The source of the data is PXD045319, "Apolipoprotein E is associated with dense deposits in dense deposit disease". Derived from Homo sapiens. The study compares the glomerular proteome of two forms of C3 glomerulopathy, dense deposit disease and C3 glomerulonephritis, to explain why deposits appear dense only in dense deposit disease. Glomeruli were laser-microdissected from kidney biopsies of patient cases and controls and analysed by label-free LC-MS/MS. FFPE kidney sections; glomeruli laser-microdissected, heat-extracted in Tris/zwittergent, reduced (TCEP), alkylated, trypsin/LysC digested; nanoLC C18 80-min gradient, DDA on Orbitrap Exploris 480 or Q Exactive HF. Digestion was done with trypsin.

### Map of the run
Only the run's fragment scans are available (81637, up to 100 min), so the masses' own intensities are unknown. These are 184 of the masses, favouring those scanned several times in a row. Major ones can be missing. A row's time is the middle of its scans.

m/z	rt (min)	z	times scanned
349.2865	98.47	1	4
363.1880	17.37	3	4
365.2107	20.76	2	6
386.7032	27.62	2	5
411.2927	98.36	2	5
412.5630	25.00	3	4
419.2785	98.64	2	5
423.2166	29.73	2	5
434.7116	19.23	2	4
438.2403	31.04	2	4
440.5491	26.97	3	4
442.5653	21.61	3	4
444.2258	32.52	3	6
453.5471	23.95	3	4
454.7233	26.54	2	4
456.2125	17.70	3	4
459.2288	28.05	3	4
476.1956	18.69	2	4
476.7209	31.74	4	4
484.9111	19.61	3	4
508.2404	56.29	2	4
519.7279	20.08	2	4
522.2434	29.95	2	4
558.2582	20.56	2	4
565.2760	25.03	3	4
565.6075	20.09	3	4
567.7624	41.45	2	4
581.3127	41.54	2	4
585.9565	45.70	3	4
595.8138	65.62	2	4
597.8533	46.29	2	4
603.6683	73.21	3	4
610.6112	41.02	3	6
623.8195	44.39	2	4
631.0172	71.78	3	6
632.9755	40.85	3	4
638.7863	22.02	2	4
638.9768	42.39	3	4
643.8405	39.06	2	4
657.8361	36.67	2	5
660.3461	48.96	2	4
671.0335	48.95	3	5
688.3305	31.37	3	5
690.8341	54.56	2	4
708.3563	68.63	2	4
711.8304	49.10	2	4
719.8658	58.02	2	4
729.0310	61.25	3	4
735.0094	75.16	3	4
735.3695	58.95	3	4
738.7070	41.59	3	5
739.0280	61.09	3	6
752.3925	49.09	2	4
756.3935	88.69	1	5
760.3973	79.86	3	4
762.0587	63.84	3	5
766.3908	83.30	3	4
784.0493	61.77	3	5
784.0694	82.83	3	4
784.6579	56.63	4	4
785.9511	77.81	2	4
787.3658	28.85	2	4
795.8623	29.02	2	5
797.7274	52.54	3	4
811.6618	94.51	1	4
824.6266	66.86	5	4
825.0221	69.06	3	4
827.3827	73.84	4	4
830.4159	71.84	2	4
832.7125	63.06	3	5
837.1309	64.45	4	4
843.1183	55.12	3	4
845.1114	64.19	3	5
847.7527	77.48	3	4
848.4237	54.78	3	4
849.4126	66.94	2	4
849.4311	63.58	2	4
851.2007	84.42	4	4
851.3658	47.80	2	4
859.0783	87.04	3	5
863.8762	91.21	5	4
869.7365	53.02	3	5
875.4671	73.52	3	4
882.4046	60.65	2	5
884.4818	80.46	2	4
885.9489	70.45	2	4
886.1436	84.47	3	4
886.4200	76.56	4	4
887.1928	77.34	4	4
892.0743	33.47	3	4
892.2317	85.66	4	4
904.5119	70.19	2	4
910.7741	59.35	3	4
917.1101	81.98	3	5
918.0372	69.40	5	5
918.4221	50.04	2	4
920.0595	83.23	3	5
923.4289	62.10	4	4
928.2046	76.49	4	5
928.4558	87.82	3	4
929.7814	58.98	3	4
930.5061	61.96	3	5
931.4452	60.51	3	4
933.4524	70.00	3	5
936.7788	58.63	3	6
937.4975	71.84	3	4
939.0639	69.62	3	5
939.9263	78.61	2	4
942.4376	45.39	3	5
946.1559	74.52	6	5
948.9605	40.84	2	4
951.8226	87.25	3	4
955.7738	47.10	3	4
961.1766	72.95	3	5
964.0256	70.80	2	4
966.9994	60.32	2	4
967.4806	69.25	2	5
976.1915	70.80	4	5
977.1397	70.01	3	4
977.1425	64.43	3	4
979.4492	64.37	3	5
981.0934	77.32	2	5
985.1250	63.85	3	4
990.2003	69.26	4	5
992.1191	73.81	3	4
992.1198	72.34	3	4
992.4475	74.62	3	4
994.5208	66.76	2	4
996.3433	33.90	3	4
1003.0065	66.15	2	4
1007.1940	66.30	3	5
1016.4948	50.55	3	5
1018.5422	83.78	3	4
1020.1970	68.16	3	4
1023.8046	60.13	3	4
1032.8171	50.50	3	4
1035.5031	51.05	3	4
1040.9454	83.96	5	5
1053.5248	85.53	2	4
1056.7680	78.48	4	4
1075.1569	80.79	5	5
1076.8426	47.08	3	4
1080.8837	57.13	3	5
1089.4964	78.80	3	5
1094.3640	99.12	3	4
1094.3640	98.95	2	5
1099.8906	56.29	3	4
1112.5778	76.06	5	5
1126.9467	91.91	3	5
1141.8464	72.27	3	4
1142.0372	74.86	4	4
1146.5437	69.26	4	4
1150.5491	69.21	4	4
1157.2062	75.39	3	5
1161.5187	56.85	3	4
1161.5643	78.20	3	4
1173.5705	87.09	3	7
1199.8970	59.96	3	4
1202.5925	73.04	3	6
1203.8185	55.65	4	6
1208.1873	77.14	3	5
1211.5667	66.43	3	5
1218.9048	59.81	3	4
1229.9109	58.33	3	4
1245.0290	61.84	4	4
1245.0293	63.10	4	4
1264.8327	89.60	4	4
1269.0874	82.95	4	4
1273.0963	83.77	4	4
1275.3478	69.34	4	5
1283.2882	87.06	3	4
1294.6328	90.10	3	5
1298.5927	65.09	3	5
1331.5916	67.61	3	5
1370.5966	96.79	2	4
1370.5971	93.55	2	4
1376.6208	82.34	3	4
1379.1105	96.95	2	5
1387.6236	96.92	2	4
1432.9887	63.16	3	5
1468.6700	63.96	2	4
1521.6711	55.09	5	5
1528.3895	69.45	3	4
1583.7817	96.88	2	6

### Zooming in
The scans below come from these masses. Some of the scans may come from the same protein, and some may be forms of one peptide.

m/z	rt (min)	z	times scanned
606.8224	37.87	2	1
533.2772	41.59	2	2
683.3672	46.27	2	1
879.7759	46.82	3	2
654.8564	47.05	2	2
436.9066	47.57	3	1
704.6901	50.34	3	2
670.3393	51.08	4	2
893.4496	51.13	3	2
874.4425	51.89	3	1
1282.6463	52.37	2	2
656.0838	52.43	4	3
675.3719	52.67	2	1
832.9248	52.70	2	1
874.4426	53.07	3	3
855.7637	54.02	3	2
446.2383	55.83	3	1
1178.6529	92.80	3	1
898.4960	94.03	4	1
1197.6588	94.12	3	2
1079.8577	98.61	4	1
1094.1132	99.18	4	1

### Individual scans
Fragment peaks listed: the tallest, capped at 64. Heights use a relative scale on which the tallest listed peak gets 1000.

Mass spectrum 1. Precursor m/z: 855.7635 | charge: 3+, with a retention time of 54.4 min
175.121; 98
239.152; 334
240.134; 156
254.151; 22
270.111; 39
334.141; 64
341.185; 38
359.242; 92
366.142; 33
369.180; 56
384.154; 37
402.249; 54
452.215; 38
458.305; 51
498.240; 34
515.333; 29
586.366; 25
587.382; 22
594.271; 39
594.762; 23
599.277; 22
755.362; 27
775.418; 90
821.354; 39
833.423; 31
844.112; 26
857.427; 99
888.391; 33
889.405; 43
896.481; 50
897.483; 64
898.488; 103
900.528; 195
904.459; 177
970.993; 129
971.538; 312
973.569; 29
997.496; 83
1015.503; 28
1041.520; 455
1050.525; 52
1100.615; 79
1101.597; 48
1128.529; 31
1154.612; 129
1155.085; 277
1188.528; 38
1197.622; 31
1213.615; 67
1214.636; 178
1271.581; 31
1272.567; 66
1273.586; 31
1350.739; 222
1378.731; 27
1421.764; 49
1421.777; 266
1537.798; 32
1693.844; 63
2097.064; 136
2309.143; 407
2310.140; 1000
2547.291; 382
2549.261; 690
Best hit: QKPDGVFQEDAPVIHQ(deam)EMIGGLR
Conf.: 0.98
Also possible: none
Protein: Complement C3 (C3, P01024)
Peak labels: [(175.121, "y(1)"), (239.152, "b(2)-H2O"), (240.134, "b(2)-NH3"), (270.111, "internal-PDG"), (341.185, "internal-KPD"), (369.180, "internal-PDGV"), (402.249, "y(4)"), (452.215, "b(4)-NH3"), (515.333, "y(5)"), (599.277, "b(11)-H2O^2"), (775.418, "y(7)"), (833.423, "y(15)^2"), (904.459, "y(8)"), (970.993, "y(17)^2"), (1041.520, "y(9)"), (1154.612, "y(10)"), (1155.085, "y(21)^2"), (1350.739, "y(12)"), (1421.764, "y(13)"), (2097.064, "y(19)"), (2309.143, "y(21)"), (2310.140, "y(21)+i")]

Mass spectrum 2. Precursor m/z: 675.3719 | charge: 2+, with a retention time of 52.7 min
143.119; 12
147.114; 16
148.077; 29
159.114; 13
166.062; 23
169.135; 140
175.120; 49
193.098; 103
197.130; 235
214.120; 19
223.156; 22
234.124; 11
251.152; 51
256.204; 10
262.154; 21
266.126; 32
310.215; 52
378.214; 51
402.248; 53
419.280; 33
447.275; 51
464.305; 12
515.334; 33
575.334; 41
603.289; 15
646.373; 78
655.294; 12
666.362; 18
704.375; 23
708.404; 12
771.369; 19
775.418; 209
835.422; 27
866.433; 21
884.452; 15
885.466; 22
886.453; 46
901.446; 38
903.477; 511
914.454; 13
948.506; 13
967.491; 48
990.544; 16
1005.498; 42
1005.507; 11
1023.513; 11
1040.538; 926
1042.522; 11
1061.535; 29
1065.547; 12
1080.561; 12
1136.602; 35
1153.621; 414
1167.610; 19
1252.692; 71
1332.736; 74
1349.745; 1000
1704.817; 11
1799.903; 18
Relative to scan 1, the neutral mass is about 1215.54 Da lighter. Recurring here: scan 1's y(1), y(4), y(5) and y(7).
Best hit: PVIHQEMIGGLR
Conf.: 0.99
Also possible: none
Protein: Complement C3 (C3, P01024)
Peak labels: [(169.135, "a(2)"), (175.120, "y(1)"), (197.130, "b(2)"), (223.156, "internal-IH-CO"), (251.152, "internal-IH"), (266.126, "internal-HQ"), (310.215, "b(3)"), (402.248, "y(4)"), (419.280, "a(4)"), (447.275, "b(4)"), (515.334, "y(5)"), (575.334, "b(5)"), (646.373, "y(6)"), (704.375, "b(6)"), (775.418, "y(7)"), (835.422, "b(7)"), (885.466, "y(8)-H2O"), (886.453, "y(8)-NH3"), (903.477, "y(8)"), (948.506, "b(8)"), (1023.513, "y(9)-NH3"), (1040.538, "y(9)"), (1136.602, "y(10)-NH3"), (1153.621, "y(10)"), (1252.692, "y(11)"), (1349.745, "precursor")]

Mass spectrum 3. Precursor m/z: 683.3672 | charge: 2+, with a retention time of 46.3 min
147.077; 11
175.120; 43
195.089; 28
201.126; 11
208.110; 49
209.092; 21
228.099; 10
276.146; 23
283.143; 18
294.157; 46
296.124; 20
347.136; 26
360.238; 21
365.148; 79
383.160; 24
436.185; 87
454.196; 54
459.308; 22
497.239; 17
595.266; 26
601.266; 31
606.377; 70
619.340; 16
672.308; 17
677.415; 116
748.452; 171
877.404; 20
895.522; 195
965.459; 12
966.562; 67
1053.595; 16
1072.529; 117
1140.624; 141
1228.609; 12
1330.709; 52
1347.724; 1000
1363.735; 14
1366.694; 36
Best hit: QPSSAFAAFVK(cam)R
Conf.: 0.90
Also possible: none
Protein: Complement C3 (C3, P01024)
Peak labels: [(175.120, "y(1)"), (208.110, "b(2)-H2O"), (209.092, "b(2)-NH3"), (296.124, "b(3)-NH3"), (360.238, "y(2)"), (383.160, "b(4)-NH3"), (454.196, "b(5)-NH3"), (459.308, "y(3)"), (601.266, "b(6)-NH3"), (606.377, "y(4)"), (619.340, "y(11)^2"), (672.308, "b(7)-NH3"), (677.415, "y(5)"), (748.452, "y(6)"), (895.522, "y(7)"), (966.562, "y(8)"), (1053.595, "y(9)"), (1140.624, "y(10)")]

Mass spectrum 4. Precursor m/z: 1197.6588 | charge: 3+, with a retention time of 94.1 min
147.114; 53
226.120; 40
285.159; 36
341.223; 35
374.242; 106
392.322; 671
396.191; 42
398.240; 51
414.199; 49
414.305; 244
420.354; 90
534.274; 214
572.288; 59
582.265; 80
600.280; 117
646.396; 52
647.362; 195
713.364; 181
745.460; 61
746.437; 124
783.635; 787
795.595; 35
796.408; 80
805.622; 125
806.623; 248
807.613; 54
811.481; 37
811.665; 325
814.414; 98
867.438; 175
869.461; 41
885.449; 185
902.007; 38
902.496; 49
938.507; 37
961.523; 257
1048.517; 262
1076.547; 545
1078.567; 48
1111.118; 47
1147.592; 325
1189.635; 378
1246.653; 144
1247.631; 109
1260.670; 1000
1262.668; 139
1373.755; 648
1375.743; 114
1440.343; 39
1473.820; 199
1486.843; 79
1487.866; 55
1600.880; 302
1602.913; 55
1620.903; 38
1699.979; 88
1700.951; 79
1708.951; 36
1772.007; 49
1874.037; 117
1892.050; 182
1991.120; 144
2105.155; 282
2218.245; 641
Best hit: (cam)-APSTWLTAYVVKVFSLAVNLIAIDSQVLC(cam)GAVK
Conf.: 0.75
Also possible: none
Protein: Complement C3 (C3, P01024), if the peptide is right
Peak labels: [(147.114, "y(1)"), (226.120, "b(2)"), (285.159, "a(3)"), (341.223, "internal-NLI"), (374.242, "y(4)"), (396.191, "b(4)-H2O"), (398.240, "internal-LAVN"), (414.199, "b(4)"), (534.274, "y(5)"), (572.288, "a(5)"), (582.265, "b(5)-H2O"), (600.280, "b(5)"), (647.362, "y(6)"), (713.364, "b(6)"), (746.437, "y(7)"), (796.408, "b(7)-H2O"), (814.414, "b(7)"), (867.438, "b(8)-H2O"), (885.449, "b(8)"), (902.007, "b(16)-H2O^2"), (902.496, "b(16)-NH3^2"), (961.523, "y(9)"), (1048.517, "b(9)"), (1076.547, "y(10)"), (1147.592, "b(10)"), (1189.635, "y(11)"), (1246.653, "b(11)"), (1260.670, "y(12)"), (1373.755, "y(13)"), (1473.820, "b(13)"), (1486.843, "y(14)"), (1600.880, "y(15)"), (1620.903, "b(14)"), (1874.037, "b(17)-H2O"), (1892.050, "b(17)"), (1991.120, "b(18)"), (2105.155, "b(19)"), (2218.245, "b(20)")]

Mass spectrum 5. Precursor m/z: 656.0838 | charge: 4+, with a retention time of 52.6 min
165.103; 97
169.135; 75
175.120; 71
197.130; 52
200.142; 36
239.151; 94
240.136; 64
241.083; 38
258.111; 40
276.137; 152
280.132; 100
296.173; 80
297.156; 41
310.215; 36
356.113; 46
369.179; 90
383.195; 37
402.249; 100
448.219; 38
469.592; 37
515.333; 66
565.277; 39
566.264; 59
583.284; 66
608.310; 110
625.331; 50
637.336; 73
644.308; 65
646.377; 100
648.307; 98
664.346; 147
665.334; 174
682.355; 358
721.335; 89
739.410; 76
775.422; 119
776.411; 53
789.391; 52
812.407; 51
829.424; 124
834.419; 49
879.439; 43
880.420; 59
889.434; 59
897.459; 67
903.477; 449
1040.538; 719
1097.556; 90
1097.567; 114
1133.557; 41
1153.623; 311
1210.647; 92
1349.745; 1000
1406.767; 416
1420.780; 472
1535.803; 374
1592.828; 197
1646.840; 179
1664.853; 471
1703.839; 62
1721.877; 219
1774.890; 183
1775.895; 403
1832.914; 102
Against scan 1, this peptide measures about 56.04 Da heavier. The peaks in common include scan 1's y(1), y(4), y(5) and y(7).
Best hit: (cam)-QKPDGVFQEDAPVIHQEMIGGLR
Conf.: 0.60
Also possible: QK(cam)PDGVFQEDAPVIHQEMIGGLR (confidence 0.10)
Positional isomers that this scan does not fully resolve.
Protein: Complement C3 (C3, P01024), if the peptide is right
Peak labels, taking the likeliest candidate: [(169.135, "internal-PV-CO"), (175.120, "y(1)"), (197.130, "internal-PV"), (258.111, "internal-QE"), (276.137, "internal-FQ"), (296.173, "b(2)-H2O"), (297.156, "b(2)-NH3"), (310.215, "internal-PVI"), (369.179, "internal-PDGV"), (383.195, "internal-DAPV"), (402.249, "y(4)"), (515.333, "y(5)"), (565.277, "b(5)-H2O"), (566.264, "b(5)-NH3"), (583.284, "b(5)"), (644.308, "internal-PDGVFQ"), (646.377, "y(6)"), (664.346, "b(6)-H2O"), (665.334, "b(6)-NH3"), (682.355, "b(6)"), (775.422, "y(7)"), (812.407, "b(7)-NH3"), (829.424, "b(7)"), (903.477, "y(8)"), (1040.538, "y(9)"), (1153.623, "y(10)"), (1349.745, "y(12)"), (1420.780, "y(13)"), (1535.803, "y(14)"), (1646.840, "y(15)-H2O"), (1664.853, "y(15)"), (1774.890, "y(16)-H2O"), (1775.895, "y(16)-NH3")]

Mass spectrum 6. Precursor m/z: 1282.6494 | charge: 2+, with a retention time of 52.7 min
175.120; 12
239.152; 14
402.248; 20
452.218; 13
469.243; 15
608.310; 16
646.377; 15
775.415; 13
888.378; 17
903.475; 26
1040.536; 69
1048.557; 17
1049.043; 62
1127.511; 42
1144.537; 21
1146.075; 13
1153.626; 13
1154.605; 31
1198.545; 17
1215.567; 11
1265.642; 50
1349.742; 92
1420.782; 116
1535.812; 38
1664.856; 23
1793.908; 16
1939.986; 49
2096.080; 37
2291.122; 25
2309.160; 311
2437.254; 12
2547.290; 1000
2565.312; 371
Compared with scan 1, the neutral mass is about 0.98 Da lighter. Recurring here: scan 1's y(1), y(4) and y(7). Shifted by that mass: scan 1's y(8) to 903.475, y(9) to 1040.536, y(10) to 1153.626, y(12) to 1349.742, y(13) to 1420.782.
Best hit: QKPDGVFQEDAPVIHQEMIGGLR
Conf.: 0.99
Also possible: none
Protein: Complement C3 (C3, P01024)
Peak labels: [(175.120, "y(1)"), (239.152, "b(2)-H2O"), (402.248, "y(4)"), (452.218, "b(4)-NH3"), (469.243, "b(4)"), (608.310, "b(6)-NH3"), (646.377, "y(6)"), (775.415, "y(7)"), (903.475, "y(8)"), (1040.536, "y(9)"), (1127.511, "b(10)-NH3"), (1144.537, "b(10)"), (1146.075, "y(21)-NH3^2"), (1153.626, "y(10)"), (1198.545, "b(11)-NH3"), (1215.567, "b(11)"), (1349.742, "y(12)"), (1420.782, "y(13)"), (1535.812, "y(14)"), (1664.856, "y(15)"), (1939.986, "y(17)"), (2096.080, "y(19)"), (2291.122, "y(21)-NH3")]

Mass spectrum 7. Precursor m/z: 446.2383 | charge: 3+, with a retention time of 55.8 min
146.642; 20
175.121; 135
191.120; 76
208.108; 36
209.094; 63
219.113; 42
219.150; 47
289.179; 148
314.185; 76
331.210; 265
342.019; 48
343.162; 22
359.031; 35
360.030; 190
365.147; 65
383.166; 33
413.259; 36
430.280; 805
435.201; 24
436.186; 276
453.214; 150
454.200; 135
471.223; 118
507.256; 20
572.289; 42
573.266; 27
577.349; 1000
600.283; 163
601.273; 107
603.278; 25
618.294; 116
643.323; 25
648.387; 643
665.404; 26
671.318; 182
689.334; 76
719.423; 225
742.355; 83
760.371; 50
Against scan 3, the neutral mass is about 29.03 Da lighter. Recurring here: that scan's y(1). Moved by the same mass: scan 3's y(2) to 331.210, y(3) to 430.280, y(4) to 577.349, y(5) to 648.387, y(6) to 719.423.
Best hit: QPSSAFAAFVK(fo)R
Conf.: 0.90
Also possible: none
Protein: Complement C3 (C3, P01024)
Peak labels: [(175.121, "y(1)"), (191.120, "internal-AF-CO"), (208.108, "b(2)-H2O"), (209.094, "b(2)-NH3"), (219.113, "internal-AF"), (289.179, "y(4)^2"), (314.185, "y(2)-NH3"), (331.210, "y(2)"), (343.162, "internal-PSSA"), (413.259, "y(3)-NH3"), (430.280, "y(3)"), (453.214, "b(5)-H2O"), (454.200, "b(5)-NH3"), (471.223, "b(5)"), (577.349, "y(4)"), (600.283, "b(6)-H2O"), (601.273, "b(6)-NH3"), (618.294, "b(6)"), (648.387, "y(5)"), (671.318, "b(7)-H2O"), (689.334, "b(7)"), (719.423, "y(6)"), (742.355, "b(8)-H2O"), (760.371, "b(8)")]

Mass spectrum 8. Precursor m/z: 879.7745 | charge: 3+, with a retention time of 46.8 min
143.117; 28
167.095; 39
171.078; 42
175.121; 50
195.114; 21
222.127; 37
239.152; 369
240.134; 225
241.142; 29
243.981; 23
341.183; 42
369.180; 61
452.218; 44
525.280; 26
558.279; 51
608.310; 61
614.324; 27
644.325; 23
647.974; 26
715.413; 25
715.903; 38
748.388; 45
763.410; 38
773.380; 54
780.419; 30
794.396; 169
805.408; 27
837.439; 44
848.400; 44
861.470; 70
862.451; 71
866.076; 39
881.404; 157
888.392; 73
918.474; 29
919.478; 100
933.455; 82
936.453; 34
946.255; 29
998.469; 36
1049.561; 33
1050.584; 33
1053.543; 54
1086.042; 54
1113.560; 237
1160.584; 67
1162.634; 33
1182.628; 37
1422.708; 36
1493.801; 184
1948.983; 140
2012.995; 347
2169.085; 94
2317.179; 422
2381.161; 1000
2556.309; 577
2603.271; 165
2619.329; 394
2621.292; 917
Best hit: QKPDGVFQEDAPVIH(cam)QEM(ox)IGGLR
Conf.: 0.40
Also possible: none
Protein: Complement C3 (C3, P01024), if the peptide is right
Peak labels: [(175.121, "y(1)"), (239.152, "b(2)-H2O"), (240.134, "b(2)-NH3"), (341.183, "internal-KPD"), (369.180, "internal-PDGV"), (452.218, "b(4)-NH3"), (608.310, "b(6)-NH3"), (794.396, "y(21)^3"), (919.478, "y(8)"), (933.455, "y(16)^2"), (998.469, "y(17)-NH3^2"), (1049.561, "y(9)-CH4SO"), (1113.560, "y(9)"), (1162.634, "y(10)-CH4SO"), (1493.801, "y(13)"), (2012.995, "y(17)"), (2169.085, "y(19)"), (2317.179, "y(21)-CH4SO"), (2381.161, "y(21)")]

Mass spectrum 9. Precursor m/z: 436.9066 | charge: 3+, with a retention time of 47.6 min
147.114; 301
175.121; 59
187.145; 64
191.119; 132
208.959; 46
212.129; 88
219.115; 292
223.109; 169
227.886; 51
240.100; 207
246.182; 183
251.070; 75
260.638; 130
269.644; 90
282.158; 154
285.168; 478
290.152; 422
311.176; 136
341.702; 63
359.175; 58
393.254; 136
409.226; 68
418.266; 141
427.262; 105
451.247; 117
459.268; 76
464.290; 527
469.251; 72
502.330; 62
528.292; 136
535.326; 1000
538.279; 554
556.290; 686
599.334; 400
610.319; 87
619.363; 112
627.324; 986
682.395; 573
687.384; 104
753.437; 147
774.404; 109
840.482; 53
Best hit: RQPSSAFAAFVK
Conf.: 0.99
Also possible: none
Protein: Complement C3 (C3, P01024)
Peak labels: [(147.114, "y(1)"), (191.119, "internal-AF-CO"), (219.115, "internal-AF"), (246.182, "y(2)"), (269.644, "b(5)-H2O^2"), (285.168, "b(2)"), (290.152, "internal-AFA"), (341.702, "y(6)^2"), (393.254, "y(3)"), (451.247, "b(4)-H2O"), (464.290, "y(4)"), (469.251, "b(4)"), (528.292, "a(5)"), (535.326, "y(5)"), (538.279, "b(5)-H2O"), (556.290, "b(5)"), (599.334, "a(6)"), (627.324, "b(6)"), (682.395, "y(6)"), (753.437, "y(7)"), (774.404, "b(7)"), (840.482, "y(8)")]

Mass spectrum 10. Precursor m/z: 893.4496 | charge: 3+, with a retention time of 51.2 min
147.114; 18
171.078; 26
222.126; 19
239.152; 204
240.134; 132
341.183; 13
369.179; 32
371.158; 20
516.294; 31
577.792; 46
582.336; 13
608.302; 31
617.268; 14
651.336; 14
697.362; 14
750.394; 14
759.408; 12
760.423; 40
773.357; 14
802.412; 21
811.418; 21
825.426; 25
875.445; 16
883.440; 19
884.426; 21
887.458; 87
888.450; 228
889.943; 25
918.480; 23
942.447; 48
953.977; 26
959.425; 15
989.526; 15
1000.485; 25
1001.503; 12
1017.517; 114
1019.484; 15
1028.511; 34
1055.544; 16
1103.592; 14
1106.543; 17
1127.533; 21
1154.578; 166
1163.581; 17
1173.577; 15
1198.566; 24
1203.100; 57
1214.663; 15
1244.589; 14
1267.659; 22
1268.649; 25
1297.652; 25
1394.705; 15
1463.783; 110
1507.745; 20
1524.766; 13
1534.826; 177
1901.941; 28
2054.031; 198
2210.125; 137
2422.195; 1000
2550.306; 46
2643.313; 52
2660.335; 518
Relative to scan 6, the neutral mass is about 114.04 Da heavier. Moved by the same mass: scan 6's y(4) to 516.294 (y(5) here), y(6) to 760.423 (y(7) here), y(8) to 1017.517 (y(9) here), y(9) to 1154.578 (y(10) here), y(10) to 1267.659 (y(11) here).
Best hit: QKPDGVFQEDAPVIHQEMIGGLRN
Conf.: 0.99
Also possible: none
Protein: Complement C3 (C3, P01024)
Peak labels: [(239.152, "b(2)-H2O"), (240.134, "b(2)-NH3"), (341.183, "internal-KPD"), (369.179, "internal-PDGV"), (516.294, "y(5)"), (577.792, "y(10)^2"), (608.302, "b(6)-NH3"), (759.408, "y(14)-NH3^2"), (760.423, "y(7)"), (825.426, "y(15)^2"), (883.440, "b(8)-NH3"), (887.458, "precursor-H2O^3"), (889.943, "y(16)^2"), (953.977, "y(17)^2"), (1000.485, "y(9)-NH3"), (1017.517, "y(9)"), (1154.578, "y(10)"), (1203.100, "y(22)-NH3^2"), (1267.659, "y(11)"), (1463.783, "y(13)"), (1507.745, "b(14)-NH3"), (1524.766, "b(14)"), (1534.826, "y(14)"), (2054.031, "y(18)"), (2210.125, "y(20)"), (2422.195, "y(22)"), (2550.306, "y(23)")]

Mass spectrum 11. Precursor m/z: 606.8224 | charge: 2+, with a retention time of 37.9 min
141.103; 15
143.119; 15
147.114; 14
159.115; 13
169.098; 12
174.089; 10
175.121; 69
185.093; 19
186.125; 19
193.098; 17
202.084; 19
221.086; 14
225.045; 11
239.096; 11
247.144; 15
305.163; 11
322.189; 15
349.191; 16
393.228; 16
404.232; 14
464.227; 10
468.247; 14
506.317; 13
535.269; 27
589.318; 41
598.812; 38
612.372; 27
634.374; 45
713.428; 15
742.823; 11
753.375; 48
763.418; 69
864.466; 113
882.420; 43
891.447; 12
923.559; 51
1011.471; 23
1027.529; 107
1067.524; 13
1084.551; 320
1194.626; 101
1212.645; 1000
Best hit: KGYTQ(deam)QLAFR
Conf.: 0.98
Also possible: none
Protein: Complement C3 (C3, P01024)
Peak labels: [(169.098, "b(2)-NH3"), (175.121, "y(1)"), (186.125, "b(2)"), (305.163, "y(2)-NH3"), (322.189, "y(2)"), (349.191, "b(3)"), (393.228, "y(3)"), (506.317, "y(4)"), (634.374, "y(5)"), (763.418, "y(6)"), (864.466, "y(7)"), (1027.529, "y(8)"), (1067.524, "y(9)-NH3"), (1084.551, "y(9)"), (1212.645, "precursor")]

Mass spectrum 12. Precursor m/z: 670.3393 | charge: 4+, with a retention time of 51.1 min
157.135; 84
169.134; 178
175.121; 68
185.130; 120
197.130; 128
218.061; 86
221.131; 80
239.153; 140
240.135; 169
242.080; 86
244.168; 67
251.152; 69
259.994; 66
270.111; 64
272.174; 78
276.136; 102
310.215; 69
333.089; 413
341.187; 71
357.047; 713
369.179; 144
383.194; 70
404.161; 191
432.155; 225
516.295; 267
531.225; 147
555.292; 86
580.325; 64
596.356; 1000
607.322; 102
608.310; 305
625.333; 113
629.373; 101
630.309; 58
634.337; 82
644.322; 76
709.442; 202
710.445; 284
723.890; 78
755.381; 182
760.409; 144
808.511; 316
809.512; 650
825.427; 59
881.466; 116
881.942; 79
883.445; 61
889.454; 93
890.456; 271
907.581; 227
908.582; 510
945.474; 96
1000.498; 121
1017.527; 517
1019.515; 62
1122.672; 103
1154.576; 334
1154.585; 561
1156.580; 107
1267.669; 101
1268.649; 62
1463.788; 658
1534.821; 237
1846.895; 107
Same neutral mass as scan 10, in a different charge state and at about the same time. Shared peaks include that scan's y(5), y(7), y(9), y(10), y(11), y(13), y(14) and y(15)^2.
Best hit: QKPDGVFQEDAPVIHQEMIGGLRN
Conf.: 0.90
Also possible: none
Protein: Complement C3 (C3, P01024)
Peak labels: [(239.153, "b(2)-H2O"), (240.135, "b(2)-NH3"), (270.111, "internal-PDG"), (310.215, "internal-PVI"), (369.179, "internal-PDGV"), (383.194, "internal-DAPV"), (516.295, "y(5)"), (607.322, "b(6)-H2O"), (608.310, "b(6)-NH3"), (625.333, "b(6)"), (629.373, "y(6)"), (634.337, "y(11)^2"), (723.890, "y(13)-NH3^2"), (755.381, "b(7)-NH3"), (760.409, "y(7)"), (825.427, "y(15)^2"), (883.445, "b(8)-NH3"), (889.454, "y(8)"), (945.474, "y(17)-NH3^2"), (1000.498, "y(9)-NH3"), (1017.527, "y(9)"), (1154.576, "y(10)"), (1267.669, "y(11)"), (1463.788, "y(13)"), (1534.821, "y(14)")]

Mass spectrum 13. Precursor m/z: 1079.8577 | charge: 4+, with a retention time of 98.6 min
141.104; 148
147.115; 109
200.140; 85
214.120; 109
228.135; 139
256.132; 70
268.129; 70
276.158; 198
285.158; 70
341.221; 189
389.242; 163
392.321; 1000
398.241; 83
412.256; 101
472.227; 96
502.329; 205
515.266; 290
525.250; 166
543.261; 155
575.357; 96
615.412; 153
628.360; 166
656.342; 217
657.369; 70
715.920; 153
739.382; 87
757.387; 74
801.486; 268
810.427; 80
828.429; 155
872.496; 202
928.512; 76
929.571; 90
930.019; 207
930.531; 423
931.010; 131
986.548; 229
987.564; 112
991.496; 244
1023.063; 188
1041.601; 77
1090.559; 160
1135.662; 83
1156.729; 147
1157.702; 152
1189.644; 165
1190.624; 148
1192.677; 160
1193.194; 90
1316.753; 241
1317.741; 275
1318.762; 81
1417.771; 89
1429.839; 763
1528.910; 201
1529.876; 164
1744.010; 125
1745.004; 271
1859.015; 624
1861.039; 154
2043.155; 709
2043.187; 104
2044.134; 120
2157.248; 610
Best hit: APSTWLTAYVVKVFSLAVNLIAIDSQVLC(cam)GAVKWLILEK
Conf.: 0.99
Also possible: none
Protein: Complement C3 (C3, P01024)
Peak labels: [(141.104, "a(2)"), (147.115, "y(1)"), (214.120, "internal-VN"), (228.135, "a(3)"), (256.132, "b(3)"), (276.158, "y(2)"), (285.158, "internal-AVN"), (341.221, "internal-NLI"), (389.242, "y(3)"), (398.241, "internal-LAVN"), (412.256, "internal-NLIA"), (472.227, "internal-PSTW"), (502.329, "y(4)"), (515.266, "a(5)"), (525.250, "b(5)-H2O"), (543.261, "b(5)"), (615.412, "y(5)"), (656.342, "b(6)"), (739.382, "b(7)-H2O"), (757.387, "b(7)"), (801.486, "y(6)"), (810.427, "b(8)-H2O"), (828.429, "b(8)"), (872.496, "y(15)^2"), (929.571, "y(7)"), (930.019, "y(16)^2"), (986.548, "y(17)^2"), (991.496, "b(9)"), (1090.559, "b(10)"), (1156.729, "y(10)"), (1189.644, "b(11)"), (1316.753, "y(11)"), (1317.741, "b(12)"), (1429.839, "y(12)"), (1528.910, "y(13)"), (1744.010, "y(15)"), (1745.004, "y(31)^2"), (1859.015, "y(16)"), (2043.155, "y(18)")]

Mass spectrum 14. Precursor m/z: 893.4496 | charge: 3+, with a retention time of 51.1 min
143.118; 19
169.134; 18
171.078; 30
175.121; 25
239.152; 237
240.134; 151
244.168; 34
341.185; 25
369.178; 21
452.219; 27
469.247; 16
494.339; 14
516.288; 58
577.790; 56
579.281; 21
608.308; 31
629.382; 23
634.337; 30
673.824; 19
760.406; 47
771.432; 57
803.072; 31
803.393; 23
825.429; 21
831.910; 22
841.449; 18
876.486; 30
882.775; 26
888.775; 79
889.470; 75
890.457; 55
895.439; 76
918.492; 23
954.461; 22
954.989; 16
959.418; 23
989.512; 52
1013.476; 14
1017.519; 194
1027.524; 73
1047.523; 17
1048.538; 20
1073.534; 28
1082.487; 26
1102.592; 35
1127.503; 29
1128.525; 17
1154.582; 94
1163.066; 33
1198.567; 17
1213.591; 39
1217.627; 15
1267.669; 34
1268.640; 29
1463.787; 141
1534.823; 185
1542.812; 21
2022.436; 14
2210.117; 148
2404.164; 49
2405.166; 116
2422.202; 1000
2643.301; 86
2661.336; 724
Same precursor as scan 10 and at about the same time. Shared peaks include scan 10's y(10), y(10)^2, y(11), y(13), y(14), y(15)^2, y(20) and y(22).
Best hit: QKPDGVFQEDAPVIHQEMIGGLRN
Conf.: 0.99
Also possible: none
Protein: Complement C3 (C3, P01024)
Peak labels: [(239.152, "b(2)-H2O"), (240.134, "b(2)-NH3"), (341.185, "internal-KPD"), (369.178, "internal-PDGV"), (452.219, "b(4)-NH3"), (469.247, "b(4)"), (516.288, "y(5)"), (577.790, "y(10)^2"), (608.308, "b(6)-NH3"), (629.382, "y(6)"), (634.337, "y(11)^2"), (760.406, "y(7)"), (825.429, "y(15)^2"), (889.470, "y(8)"), (895.439, "b(16)^2"), (1017.519, "y(9)"), (1027.524, "y(18)^2"), (1073.534, "b(19)-NH3^2"), (1127.503, "b(10)-NH3"), (1154.582, "y(10)"), (1163.066, "y(21)^2"), (1198.567, "b(11)-NH3"), (1267.669, "y(11)"), (1463.787, "y(13)"), (1534.823, "y(14)"), (2210.117, "y(20)"), (2404.164, "y(22)-H2O"), (2405.166, "y(22)-NH3"), (2422.202, "y(22)")]

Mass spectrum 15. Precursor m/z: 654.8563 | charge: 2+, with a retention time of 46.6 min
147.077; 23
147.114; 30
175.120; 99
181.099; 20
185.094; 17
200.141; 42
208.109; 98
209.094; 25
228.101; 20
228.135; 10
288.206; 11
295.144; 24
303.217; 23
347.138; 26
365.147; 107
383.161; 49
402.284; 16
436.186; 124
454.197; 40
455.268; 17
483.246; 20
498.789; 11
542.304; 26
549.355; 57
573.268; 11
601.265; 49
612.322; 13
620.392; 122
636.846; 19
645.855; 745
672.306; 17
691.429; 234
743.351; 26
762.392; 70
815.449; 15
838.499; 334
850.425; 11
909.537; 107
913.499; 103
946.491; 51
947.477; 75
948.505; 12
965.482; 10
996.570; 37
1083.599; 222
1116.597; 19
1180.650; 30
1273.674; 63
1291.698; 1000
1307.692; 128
Compared with scan 3, this peptide measures about 57.02 Da lighter. The peaks in common include scan 3's y(1). Shifted by that mass: that scan's y(2) to 303.217, y(3) to 402.284, y(4) to 549.355, y(5) to 620.392, y(6) to 691.429.
Best hit: QPSSAFAAFVKR
Conf.: 0.99
Also possible: none
Protein: Complement C3 (C3, P01024)
Peak labels: [(175.120, "y(1)"), (185.094, "internal-PS"), (208.109, "b(2)-H2O"), (209.094, "b(2)-NH3"), (295.144, "b(3)-H2O"), (303.217, "y(2)"), (383.161, "b(4)-NH3"), (402.284, "y(3)"), (454.197, "b(5)-NH3"), (455.268, "y(8)^2"), (498.789, "y(9)^2"), (542.304, "y(10)^2"), (549.355, "y(4)"), (601.265, "b(6)-NH3"), (620.392, "y(5)"), (645.855, "precursor-H2O^2"), (672.306, "b(7)-NH3"), (691.429, "y(6)"), (838.499, "y(7)"), (909.537, "y(8)"), (996.570, "y(9)"), (1083.599, "y(10)"), (1116.597, "b(11)-H2O"), (1180.650, "y(11)")]

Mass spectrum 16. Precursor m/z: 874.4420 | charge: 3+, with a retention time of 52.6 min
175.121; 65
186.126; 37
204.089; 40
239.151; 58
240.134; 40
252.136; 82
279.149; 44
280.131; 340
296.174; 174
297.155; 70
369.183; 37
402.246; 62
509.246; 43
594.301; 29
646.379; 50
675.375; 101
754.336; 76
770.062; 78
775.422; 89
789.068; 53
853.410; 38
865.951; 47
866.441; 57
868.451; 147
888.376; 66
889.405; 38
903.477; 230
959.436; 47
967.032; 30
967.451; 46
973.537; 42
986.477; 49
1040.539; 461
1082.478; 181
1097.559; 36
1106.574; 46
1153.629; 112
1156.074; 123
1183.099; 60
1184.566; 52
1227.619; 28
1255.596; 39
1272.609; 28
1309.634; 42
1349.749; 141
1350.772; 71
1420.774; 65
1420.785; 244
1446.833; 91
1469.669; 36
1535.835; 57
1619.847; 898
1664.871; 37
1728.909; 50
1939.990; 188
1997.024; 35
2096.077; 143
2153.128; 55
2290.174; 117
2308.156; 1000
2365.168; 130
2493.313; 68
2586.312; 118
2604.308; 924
Best hit: (cam)-QKPDGVFQEDAPVIHQEMIGGLR
Conf.: 0.45
Also possible: QKPD(cam)GVFQEDAPVIHQEMIGGLR (confidence 0.15); QK(cam)PDGVFQEDAPVIHQEMIGGLR (confidence 0.10)
Positional isomers that this scan does not fully resolve.
Protein: Complement C3 (C3, P01024), if the peptide is right
Peak labels, taking the likeliest candidate: [(175.121, "y(1)"), (296.174, "b(2)-H2O"), (297.155, "b(2)-NH3"), (369.183, "internal-PDGV"), (402.246, "y(4)"), (509.246, "b(4)-NH3"), (646.379, "y(6)"), (675.375, "y(12)^2"), (770.062, "y(21)^3"), (775.422, "y(7)"), (868.451, "precursor-H2O^3"), (903.477, "y(8)"), (1040.539, "y(9)"), (1097.559, "y(20)-NH3^2"), (1153.629, "y(10)"), (1272.609, "b(11)"), (1349.749, "y(12)"), (1420.774, "y(13)"), (1535.835, "y(14)"), (1664.871, "y(15)"), (1939.990, "y(17)"), (2096.077, "y(19)"), (2290.174, "y(21)-H2O"), (2308.156, "y(21)")]

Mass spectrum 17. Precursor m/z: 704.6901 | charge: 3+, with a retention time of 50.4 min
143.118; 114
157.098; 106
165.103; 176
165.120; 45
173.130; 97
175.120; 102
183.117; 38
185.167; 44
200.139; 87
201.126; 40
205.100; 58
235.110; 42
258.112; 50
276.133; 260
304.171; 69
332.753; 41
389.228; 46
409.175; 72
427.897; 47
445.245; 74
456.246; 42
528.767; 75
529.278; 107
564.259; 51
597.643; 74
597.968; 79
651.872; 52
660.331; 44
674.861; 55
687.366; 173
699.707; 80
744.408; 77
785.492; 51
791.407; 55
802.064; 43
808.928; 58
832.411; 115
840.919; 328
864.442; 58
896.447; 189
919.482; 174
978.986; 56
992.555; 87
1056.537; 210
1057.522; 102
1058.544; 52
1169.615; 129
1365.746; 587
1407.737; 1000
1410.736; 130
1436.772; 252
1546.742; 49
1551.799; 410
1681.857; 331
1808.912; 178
Best hit: GVFQEDAPVIHQEM(ox)IGGLR
Conf.: 0.99
Also possible: none
Protein: Complement C3 (C3, P01024)
Peak labels: [(157.098, "b(2)"), (175.120, "y(1)"), (258.112, "internal-QE"), (276.133, "internal-FQ"), (304.171, "b(3)"), (528.767, "y(9)^2"), (674.861, "y(12)-NH3^2"), (791.407, "y(7)"), (808.928, "y(15)-CH4SO^2"), (832.411, "y(15)-NH3^2"), (840.919, "y(15)^2"), (896.447, "y(16)-NH3^2"), (919.482, "y(8)"), (1056.537, "b(10)"), (1169.615, "y(10)"), (1365.746, "y(12)"), (1436.772, "y(13)"), (1551.799, "y(14)"), (1808.912, "y(16)")]

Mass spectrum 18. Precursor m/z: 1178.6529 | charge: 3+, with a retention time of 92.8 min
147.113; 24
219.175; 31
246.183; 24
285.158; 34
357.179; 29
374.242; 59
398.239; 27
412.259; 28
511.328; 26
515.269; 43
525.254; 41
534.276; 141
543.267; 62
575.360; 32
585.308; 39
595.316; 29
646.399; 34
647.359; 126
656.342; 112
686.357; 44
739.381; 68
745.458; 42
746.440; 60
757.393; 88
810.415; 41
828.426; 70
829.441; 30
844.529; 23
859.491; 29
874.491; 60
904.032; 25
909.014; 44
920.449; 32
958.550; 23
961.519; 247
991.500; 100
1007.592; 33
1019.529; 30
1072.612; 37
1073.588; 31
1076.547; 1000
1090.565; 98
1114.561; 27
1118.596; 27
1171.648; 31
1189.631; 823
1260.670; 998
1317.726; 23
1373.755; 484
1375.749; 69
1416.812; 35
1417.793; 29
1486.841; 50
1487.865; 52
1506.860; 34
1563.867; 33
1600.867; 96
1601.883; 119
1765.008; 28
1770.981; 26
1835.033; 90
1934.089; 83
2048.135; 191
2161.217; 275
Relative to scan 13, the neutral mass is about 782.46 Da lighter. Recurring here: scan 13's b(6), b(7), b(8), b(9), b(10), b(11), b(12) and y(1). Moved by the same mass, divided by the ion's charge: that scan's y(11) to 534.276 (y(5) here), y(12) to 647.359 (y(6) here), y(16) to 1076.547 (y(10) here), y(17)^2 to 595.316 (y(11)^2 here), y(18) to 1260.670 (y(12) here).
Best hit: APSTWLTAYVVKVFSLAVNLIAIDSQVLC(cam)GAVK
Conf.: 0.99
Also possible: none
Protein: Complement C3 (C3, P01024)
Peak labels: [(147.113, "y(1)"), (246.183, "y(2)"), (285.158, "internal-AVN"), (357.179, "b(4)"), (374.242, "y(4)"), (398.239, "internal-LAVN"), (412.259, "internal-NLIA"), (525.254, "b(5)-H2O"), (534.276, "y(5)"), (585.308, "internal-PSTWL"), (595.316, "y(11)^2"), (647.359, "y(6)"), (656.342, "b(6)"), (686.357, "internal-PSTWLT"), (739.381, "b(7)-H2O"), (757.393, "b(7)"), (810.415, "b(8)-H2O"), (828.426, "b(8)"), (874.491, "y(8)"), (909.014, "b(17)-H2O^2"), (958.550, "b(18)-H2O^2"), (961.519, "y(9)"), (991.500, "b(9)"), (1076.547, "y(10)"), (1090.565, "b(10)"), (1189.631, "b(11)"), (1260.670, "y(12)"), (1317.726, "b(12)"), (1373.755, "y(13)"), (1486.841, "y(14)"), (1563.867, "b(14)"), (1770.981, "y(17)"), (1835.033, "b(17)"), (1934.089, "b(18)"), (2048.135, "b(19)"), (2161.217, "b(20)")]

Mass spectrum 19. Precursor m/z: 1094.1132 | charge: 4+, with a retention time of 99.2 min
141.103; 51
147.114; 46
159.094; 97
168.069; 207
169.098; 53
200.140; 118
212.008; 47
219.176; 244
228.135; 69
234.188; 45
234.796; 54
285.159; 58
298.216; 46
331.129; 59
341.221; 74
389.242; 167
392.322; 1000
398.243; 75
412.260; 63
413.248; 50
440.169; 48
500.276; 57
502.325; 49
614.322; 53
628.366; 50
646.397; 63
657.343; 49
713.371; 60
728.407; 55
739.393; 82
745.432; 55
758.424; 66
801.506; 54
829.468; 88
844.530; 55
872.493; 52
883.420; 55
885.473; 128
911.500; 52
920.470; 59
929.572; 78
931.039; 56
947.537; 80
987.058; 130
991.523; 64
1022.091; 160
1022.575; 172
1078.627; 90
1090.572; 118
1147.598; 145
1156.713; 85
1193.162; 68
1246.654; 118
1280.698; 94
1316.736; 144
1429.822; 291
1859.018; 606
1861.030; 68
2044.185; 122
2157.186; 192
Best hit: no confident match

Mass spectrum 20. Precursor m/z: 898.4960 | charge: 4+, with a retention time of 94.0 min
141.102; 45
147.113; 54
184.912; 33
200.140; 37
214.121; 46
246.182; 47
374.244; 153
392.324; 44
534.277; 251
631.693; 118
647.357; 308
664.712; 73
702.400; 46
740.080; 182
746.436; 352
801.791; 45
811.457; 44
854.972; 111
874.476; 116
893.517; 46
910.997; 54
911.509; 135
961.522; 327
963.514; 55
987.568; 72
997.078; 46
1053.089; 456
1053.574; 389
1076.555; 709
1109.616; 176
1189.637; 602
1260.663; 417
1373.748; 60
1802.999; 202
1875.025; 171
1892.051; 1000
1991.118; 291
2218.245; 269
Best hit: APSTWLTAYVVK(cam)VFSLAVNLIAIDSQVLC(cam)GAVK
Conf.: 0.40
Also possible: (cam)-APSTWLTAYVVKVFSLAVNLIAIDSQVLC(cam)GAVK (confidence 0.20)
Positional isomers that this scan does not fully resolve.
Protein: Complement C3 (C3, P01024), if the peptide is right
Peak labels, taking the likeliest candidate: [(141.102, "a(2)"), (147.113, "y(1)"), (214.121, "internal-VN"), (246.182, "y(2)"), (374.244, "y(4)"), (534.277, "y(5)"), (647.357, "y(6)"), (746.436, "y(7)"), (874.476, "y(8)"), (910.997, "b(16)^2"), (961.522, "y(9)"), (987.568, "b(18)-NH3^2"), (1053.089, "b(19)^2"), (1076.555, "y(10)"), (1109.616, "b(20)^2"), (1189.637, "b(11)"), (1260.663, "y(12)"), (1373.748, "y(13)"), (1802.999, "b(16)-H2O"), (1875.025, "b(17)-NH3"), (1892.051, "b(17)"), (1991.118, "b(18)"), (2218.245, "b(20)")]

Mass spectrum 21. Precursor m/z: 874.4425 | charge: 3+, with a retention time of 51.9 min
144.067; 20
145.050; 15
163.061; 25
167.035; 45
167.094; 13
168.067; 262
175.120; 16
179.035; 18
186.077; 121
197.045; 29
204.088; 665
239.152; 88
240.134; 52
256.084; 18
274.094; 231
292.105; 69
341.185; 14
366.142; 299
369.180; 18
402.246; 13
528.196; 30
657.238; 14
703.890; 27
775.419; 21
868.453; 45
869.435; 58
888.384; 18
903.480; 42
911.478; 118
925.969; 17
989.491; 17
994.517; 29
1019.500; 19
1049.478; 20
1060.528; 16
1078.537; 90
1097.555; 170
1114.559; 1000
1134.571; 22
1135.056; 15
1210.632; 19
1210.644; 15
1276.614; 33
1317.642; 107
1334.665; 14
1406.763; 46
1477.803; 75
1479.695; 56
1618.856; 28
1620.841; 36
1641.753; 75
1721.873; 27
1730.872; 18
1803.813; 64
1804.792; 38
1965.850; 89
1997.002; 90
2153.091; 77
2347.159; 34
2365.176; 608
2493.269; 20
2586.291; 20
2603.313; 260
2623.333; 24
Compared with scan 6, this peptide measures about 57.02 Da heavier. The peaks in common include that scan's y(1), y(4), y(7) and y(8). Moved by the same mass: that scan's y(9) to 1097.555, y(10) to 1210.632, y(12) to 1406.763, y(13) to 1477.803, y(15) to 1721.873.
Best hit: QKPDGVFQEDAPVIH(cam)QEMIGGLR
Conf.: 0.90
Also possible: none
Protein: Complement C3 (C3, P01024)
Peak labels: [(175.120, "y(1)"), (239.152, "b(2)-H2O"), (240.134, "b(2)-NH3"), (341.185, "internal-KPD"), (369.180, "internal-PDGV"), (402.246, "y(4)"), (703.890, "y(12)^2"), (775.419, "y(7)"), (868.453, "precursor-H2O^3"), (903.480, "y(8)"), (1097.555, "y(9)"), (1134.571, "y(20)^2"), (1210.632, "y(10)"), (1406.763, "y(12)"), (1477.803, "y(13)"), (1721.873, "y(15)"), (1997.002, "y(17)"), (2153.091, "y(19)"), (2347.159, "y(21)-H2O"), (2365.176, "y(21)"), (2493.269, "y(22)")]

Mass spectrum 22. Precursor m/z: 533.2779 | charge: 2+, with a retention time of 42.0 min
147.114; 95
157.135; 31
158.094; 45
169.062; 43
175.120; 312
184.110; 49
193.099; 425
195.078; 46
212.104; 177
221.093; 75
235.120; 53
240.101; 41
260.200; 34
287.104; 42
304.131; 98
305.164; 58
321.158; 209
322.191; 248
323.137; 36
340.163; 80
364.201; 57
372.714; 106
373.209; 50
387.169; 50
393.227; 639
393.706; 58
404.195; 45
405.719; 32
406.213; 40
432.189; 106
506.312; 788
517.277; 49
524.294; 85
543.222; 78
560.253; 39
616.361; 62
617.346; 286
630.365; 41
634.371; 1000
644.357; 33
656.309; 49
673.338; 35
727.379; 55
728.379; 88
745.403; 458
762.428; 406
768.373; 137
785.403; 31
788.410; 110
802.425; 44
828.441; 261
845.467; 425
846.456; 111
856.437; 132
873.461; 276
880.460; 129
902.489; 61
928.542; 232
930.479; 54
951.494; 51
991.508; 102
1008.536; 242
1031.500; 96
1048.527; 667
Relative to scan 11, the neutral mass is about 147.09 Da lighter. Recurring here: that scan's y(1), y(2), y(3), y(4) and y(5).
Best hit: GYT(-h2o)QQLAFR
Conf.: 0.90
Also possible: none
Protein: Complement C3 (C3, P01024)
Peak labels: [(158.094, "y(1)-NH3"), (175.120, "y(1)"), (184.110, "internal-T(-h2o)Q-CO"), (193.099, "a(2)"), (212.104, "internal-T(-h2o)Q"), (221.093, "b(2)"), (304.131, "b(3)"), (305.164, "y(2)-NH3"), (322.191, "y(2)"), (340.163, "internal-T(-h2o)QQ"), (373.209, "y(6)-NH3^2"), (393.227, "y(3)"), (404.195, "a(4)"), (432.189, "b(4)"), (506.312, "y(4)"), (543.222, "b(5)-NH3"), (560.253, "b(5)"), (617.346, "y(5)-NH3"), (634.371, "y(5)"), (656.309, "b(6)-NH3"), (673.338, "b(6)"), (745.403, "y(6)-NH3"), (762.428, "y(6)"), (828.441, "y(7)-NH3"), (845.467, "y(7)"), (991.508, "y(8)-NH3"), (1008.536, "y(8)")]

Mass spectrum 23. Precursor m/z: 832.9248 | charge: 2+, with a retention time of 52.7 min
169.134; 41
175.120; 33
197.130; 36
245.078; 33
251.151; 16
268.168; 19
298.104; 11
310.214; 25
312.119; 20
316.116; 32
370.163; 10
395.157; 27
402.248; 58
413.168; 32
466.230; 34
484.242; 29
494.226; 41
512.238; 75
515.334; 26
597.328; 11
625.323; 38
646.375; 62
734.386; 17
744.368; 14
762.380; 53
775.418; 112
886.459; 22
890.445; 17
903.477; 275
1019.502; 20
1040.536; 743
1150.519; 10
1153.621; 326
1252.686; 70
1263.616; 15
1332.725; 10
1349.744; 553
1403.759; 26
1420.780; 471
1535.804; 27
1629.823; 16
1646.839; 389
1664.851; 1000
Compared with scan 2, the neutral mass is about 315.11 Da heavier. Shared peaks include that scan's y(4), y(5), y(6), y(7), y(8), y(9), y(10) and y(11). Shifted by that mass: that scan's b(2) to 512.238 (b(5) here), b(3) to 625.323 (b(6) here), b(4) to 762.380 (b(7) here), b(5) to 890.445 (b(8) here), b(7) to 1150.519 (b(10) here).
Best hit: EDAPVIHQEMIGGLR
Conf.: 0.99
Also possible: none
Protein: Complement C3 (C3, P01024)
Peak labels: [(169.134, "internal-PV-CO"), (175.120, "y(1)"), (197.130, "internal-PV"), (245.078, "b(2)"), (251.151, "internal-IH"), (268.168, "internal-APV"), (298.104, "b(3)-H2O"), (310.214, "internal-PVI"), (316.116, "b(3)"), (395.157, "b(4)-H2O"), (402.248, "y(4)"), (413.168, "b(4)"), (484.242, "a(5)"), (494.226, "b(5)-H2O"), (512.238, "b(5)"), (515.334, "y(5)"), (597.328, "a(6)"), (625.323, "b(6)"), (646.375, "y(6)"), (734.386, "a(7)"), (744.368, "b(7)-H2O"), (762.380, "b(7)"), (775.418, "y(7)"), (886.459, "y(8)-NH3"), (890.445, "b(8)"), (903.477, "y(8)"), (1040.536, "y(9)"), (1150.519, "b(10)"), (1153.621, "y(10)"), (1252.686, "y(11)"), (1263.616, "b(11)"), (1332.725, "y(12)-NH3"), (1349.744, "y(12)"), (1403.759, "y(13)-NH3"), (1420.780, "y(13)"), (1535.804, "y(14)"), (1664.851, "precursor")]

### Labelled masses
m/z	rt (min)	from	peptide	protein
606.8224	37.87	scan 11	KGYTQ(deam)QLAFR	C3
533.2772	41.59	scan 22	GYT(-h2o)QQLAFR	C3
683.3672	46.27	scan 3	QPSSAFAAFVK(cam)R	C3
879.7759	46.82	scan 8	QKPDGVFQEDAPVIH(cam)QEM(ox)IGGLR (only a guess)	C3, if the peptide is right
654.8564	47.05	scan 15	QPSSAFAAFVKR	C3
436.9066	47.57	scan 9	RQPSSAFAAFVK	C3
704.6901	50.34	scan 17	GVFQEDAPVIHQEM(ox)IGGLR	C3
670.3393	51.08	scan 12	QKPDGVFQEDAPVIHQEMIGGLRN	C3
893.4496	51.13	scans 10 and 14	QKPDGVFQEDAPVIHQEMIGGLRN	C3
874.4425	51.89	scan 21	QKPDGVFQEDAPVIH(cam)QEMIGGLR	C3
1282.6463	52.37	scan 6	QKPDGVFQEDAPVIHQEMIGGLR	C3
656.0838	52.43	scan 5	(cam)-QKPDGVFQEDAPVIHQEMIGGLR (uncertain)	C3, if the peptide is right
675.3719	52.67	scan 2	PVIHQEMIGGLR	C3
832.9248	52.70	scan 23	EDAPVIHQEMIGGLR	C3
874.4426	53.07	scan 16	(cam)-QKPDGVFQEDAPVIHQEMIGGLR (only a guess)	C3, if the peptide is right
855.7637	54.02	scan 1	QKPDGVFQEDAPVIHQ(deam)EMIGGLR	C3
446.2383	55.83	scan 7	QPSSAFAAFVK(fo)R	C3
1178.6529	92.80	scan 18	APSTWLTAYVVKVFSLAVNLIAIDSQVLC(cam)GAVK	C3
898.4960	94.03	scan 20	APSTWLTAYVVK(cam)VFSLAVNLIAIDSQVLC(cam)GAVK (only a guess)	C3, if the peptide is right
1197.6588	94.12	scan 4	(cam)-APSTWLTAYVVKVFSLAVNLIAIDSQVLC(cam)GAVK (uncertain)	C3, if the peptide is right
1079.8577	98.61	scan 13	APSTWLTAYVVKVFSLAVNLIAIDSQVLC(cam)GAVKWLILEK	C3
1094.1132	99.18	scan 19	unknown	-

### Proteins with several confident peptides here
- Scans 1, 2, 3, 6, 7, 9, 10, 11, 12, 13, 14, 15, 17, 18, 21, 22 and 23: 11 peptides of Complement C3 (C3, P01024). These scans cover residues 1051-1135 of its 1663 residues. Scans 4, 5, 8, 16 and 20 may belong here too.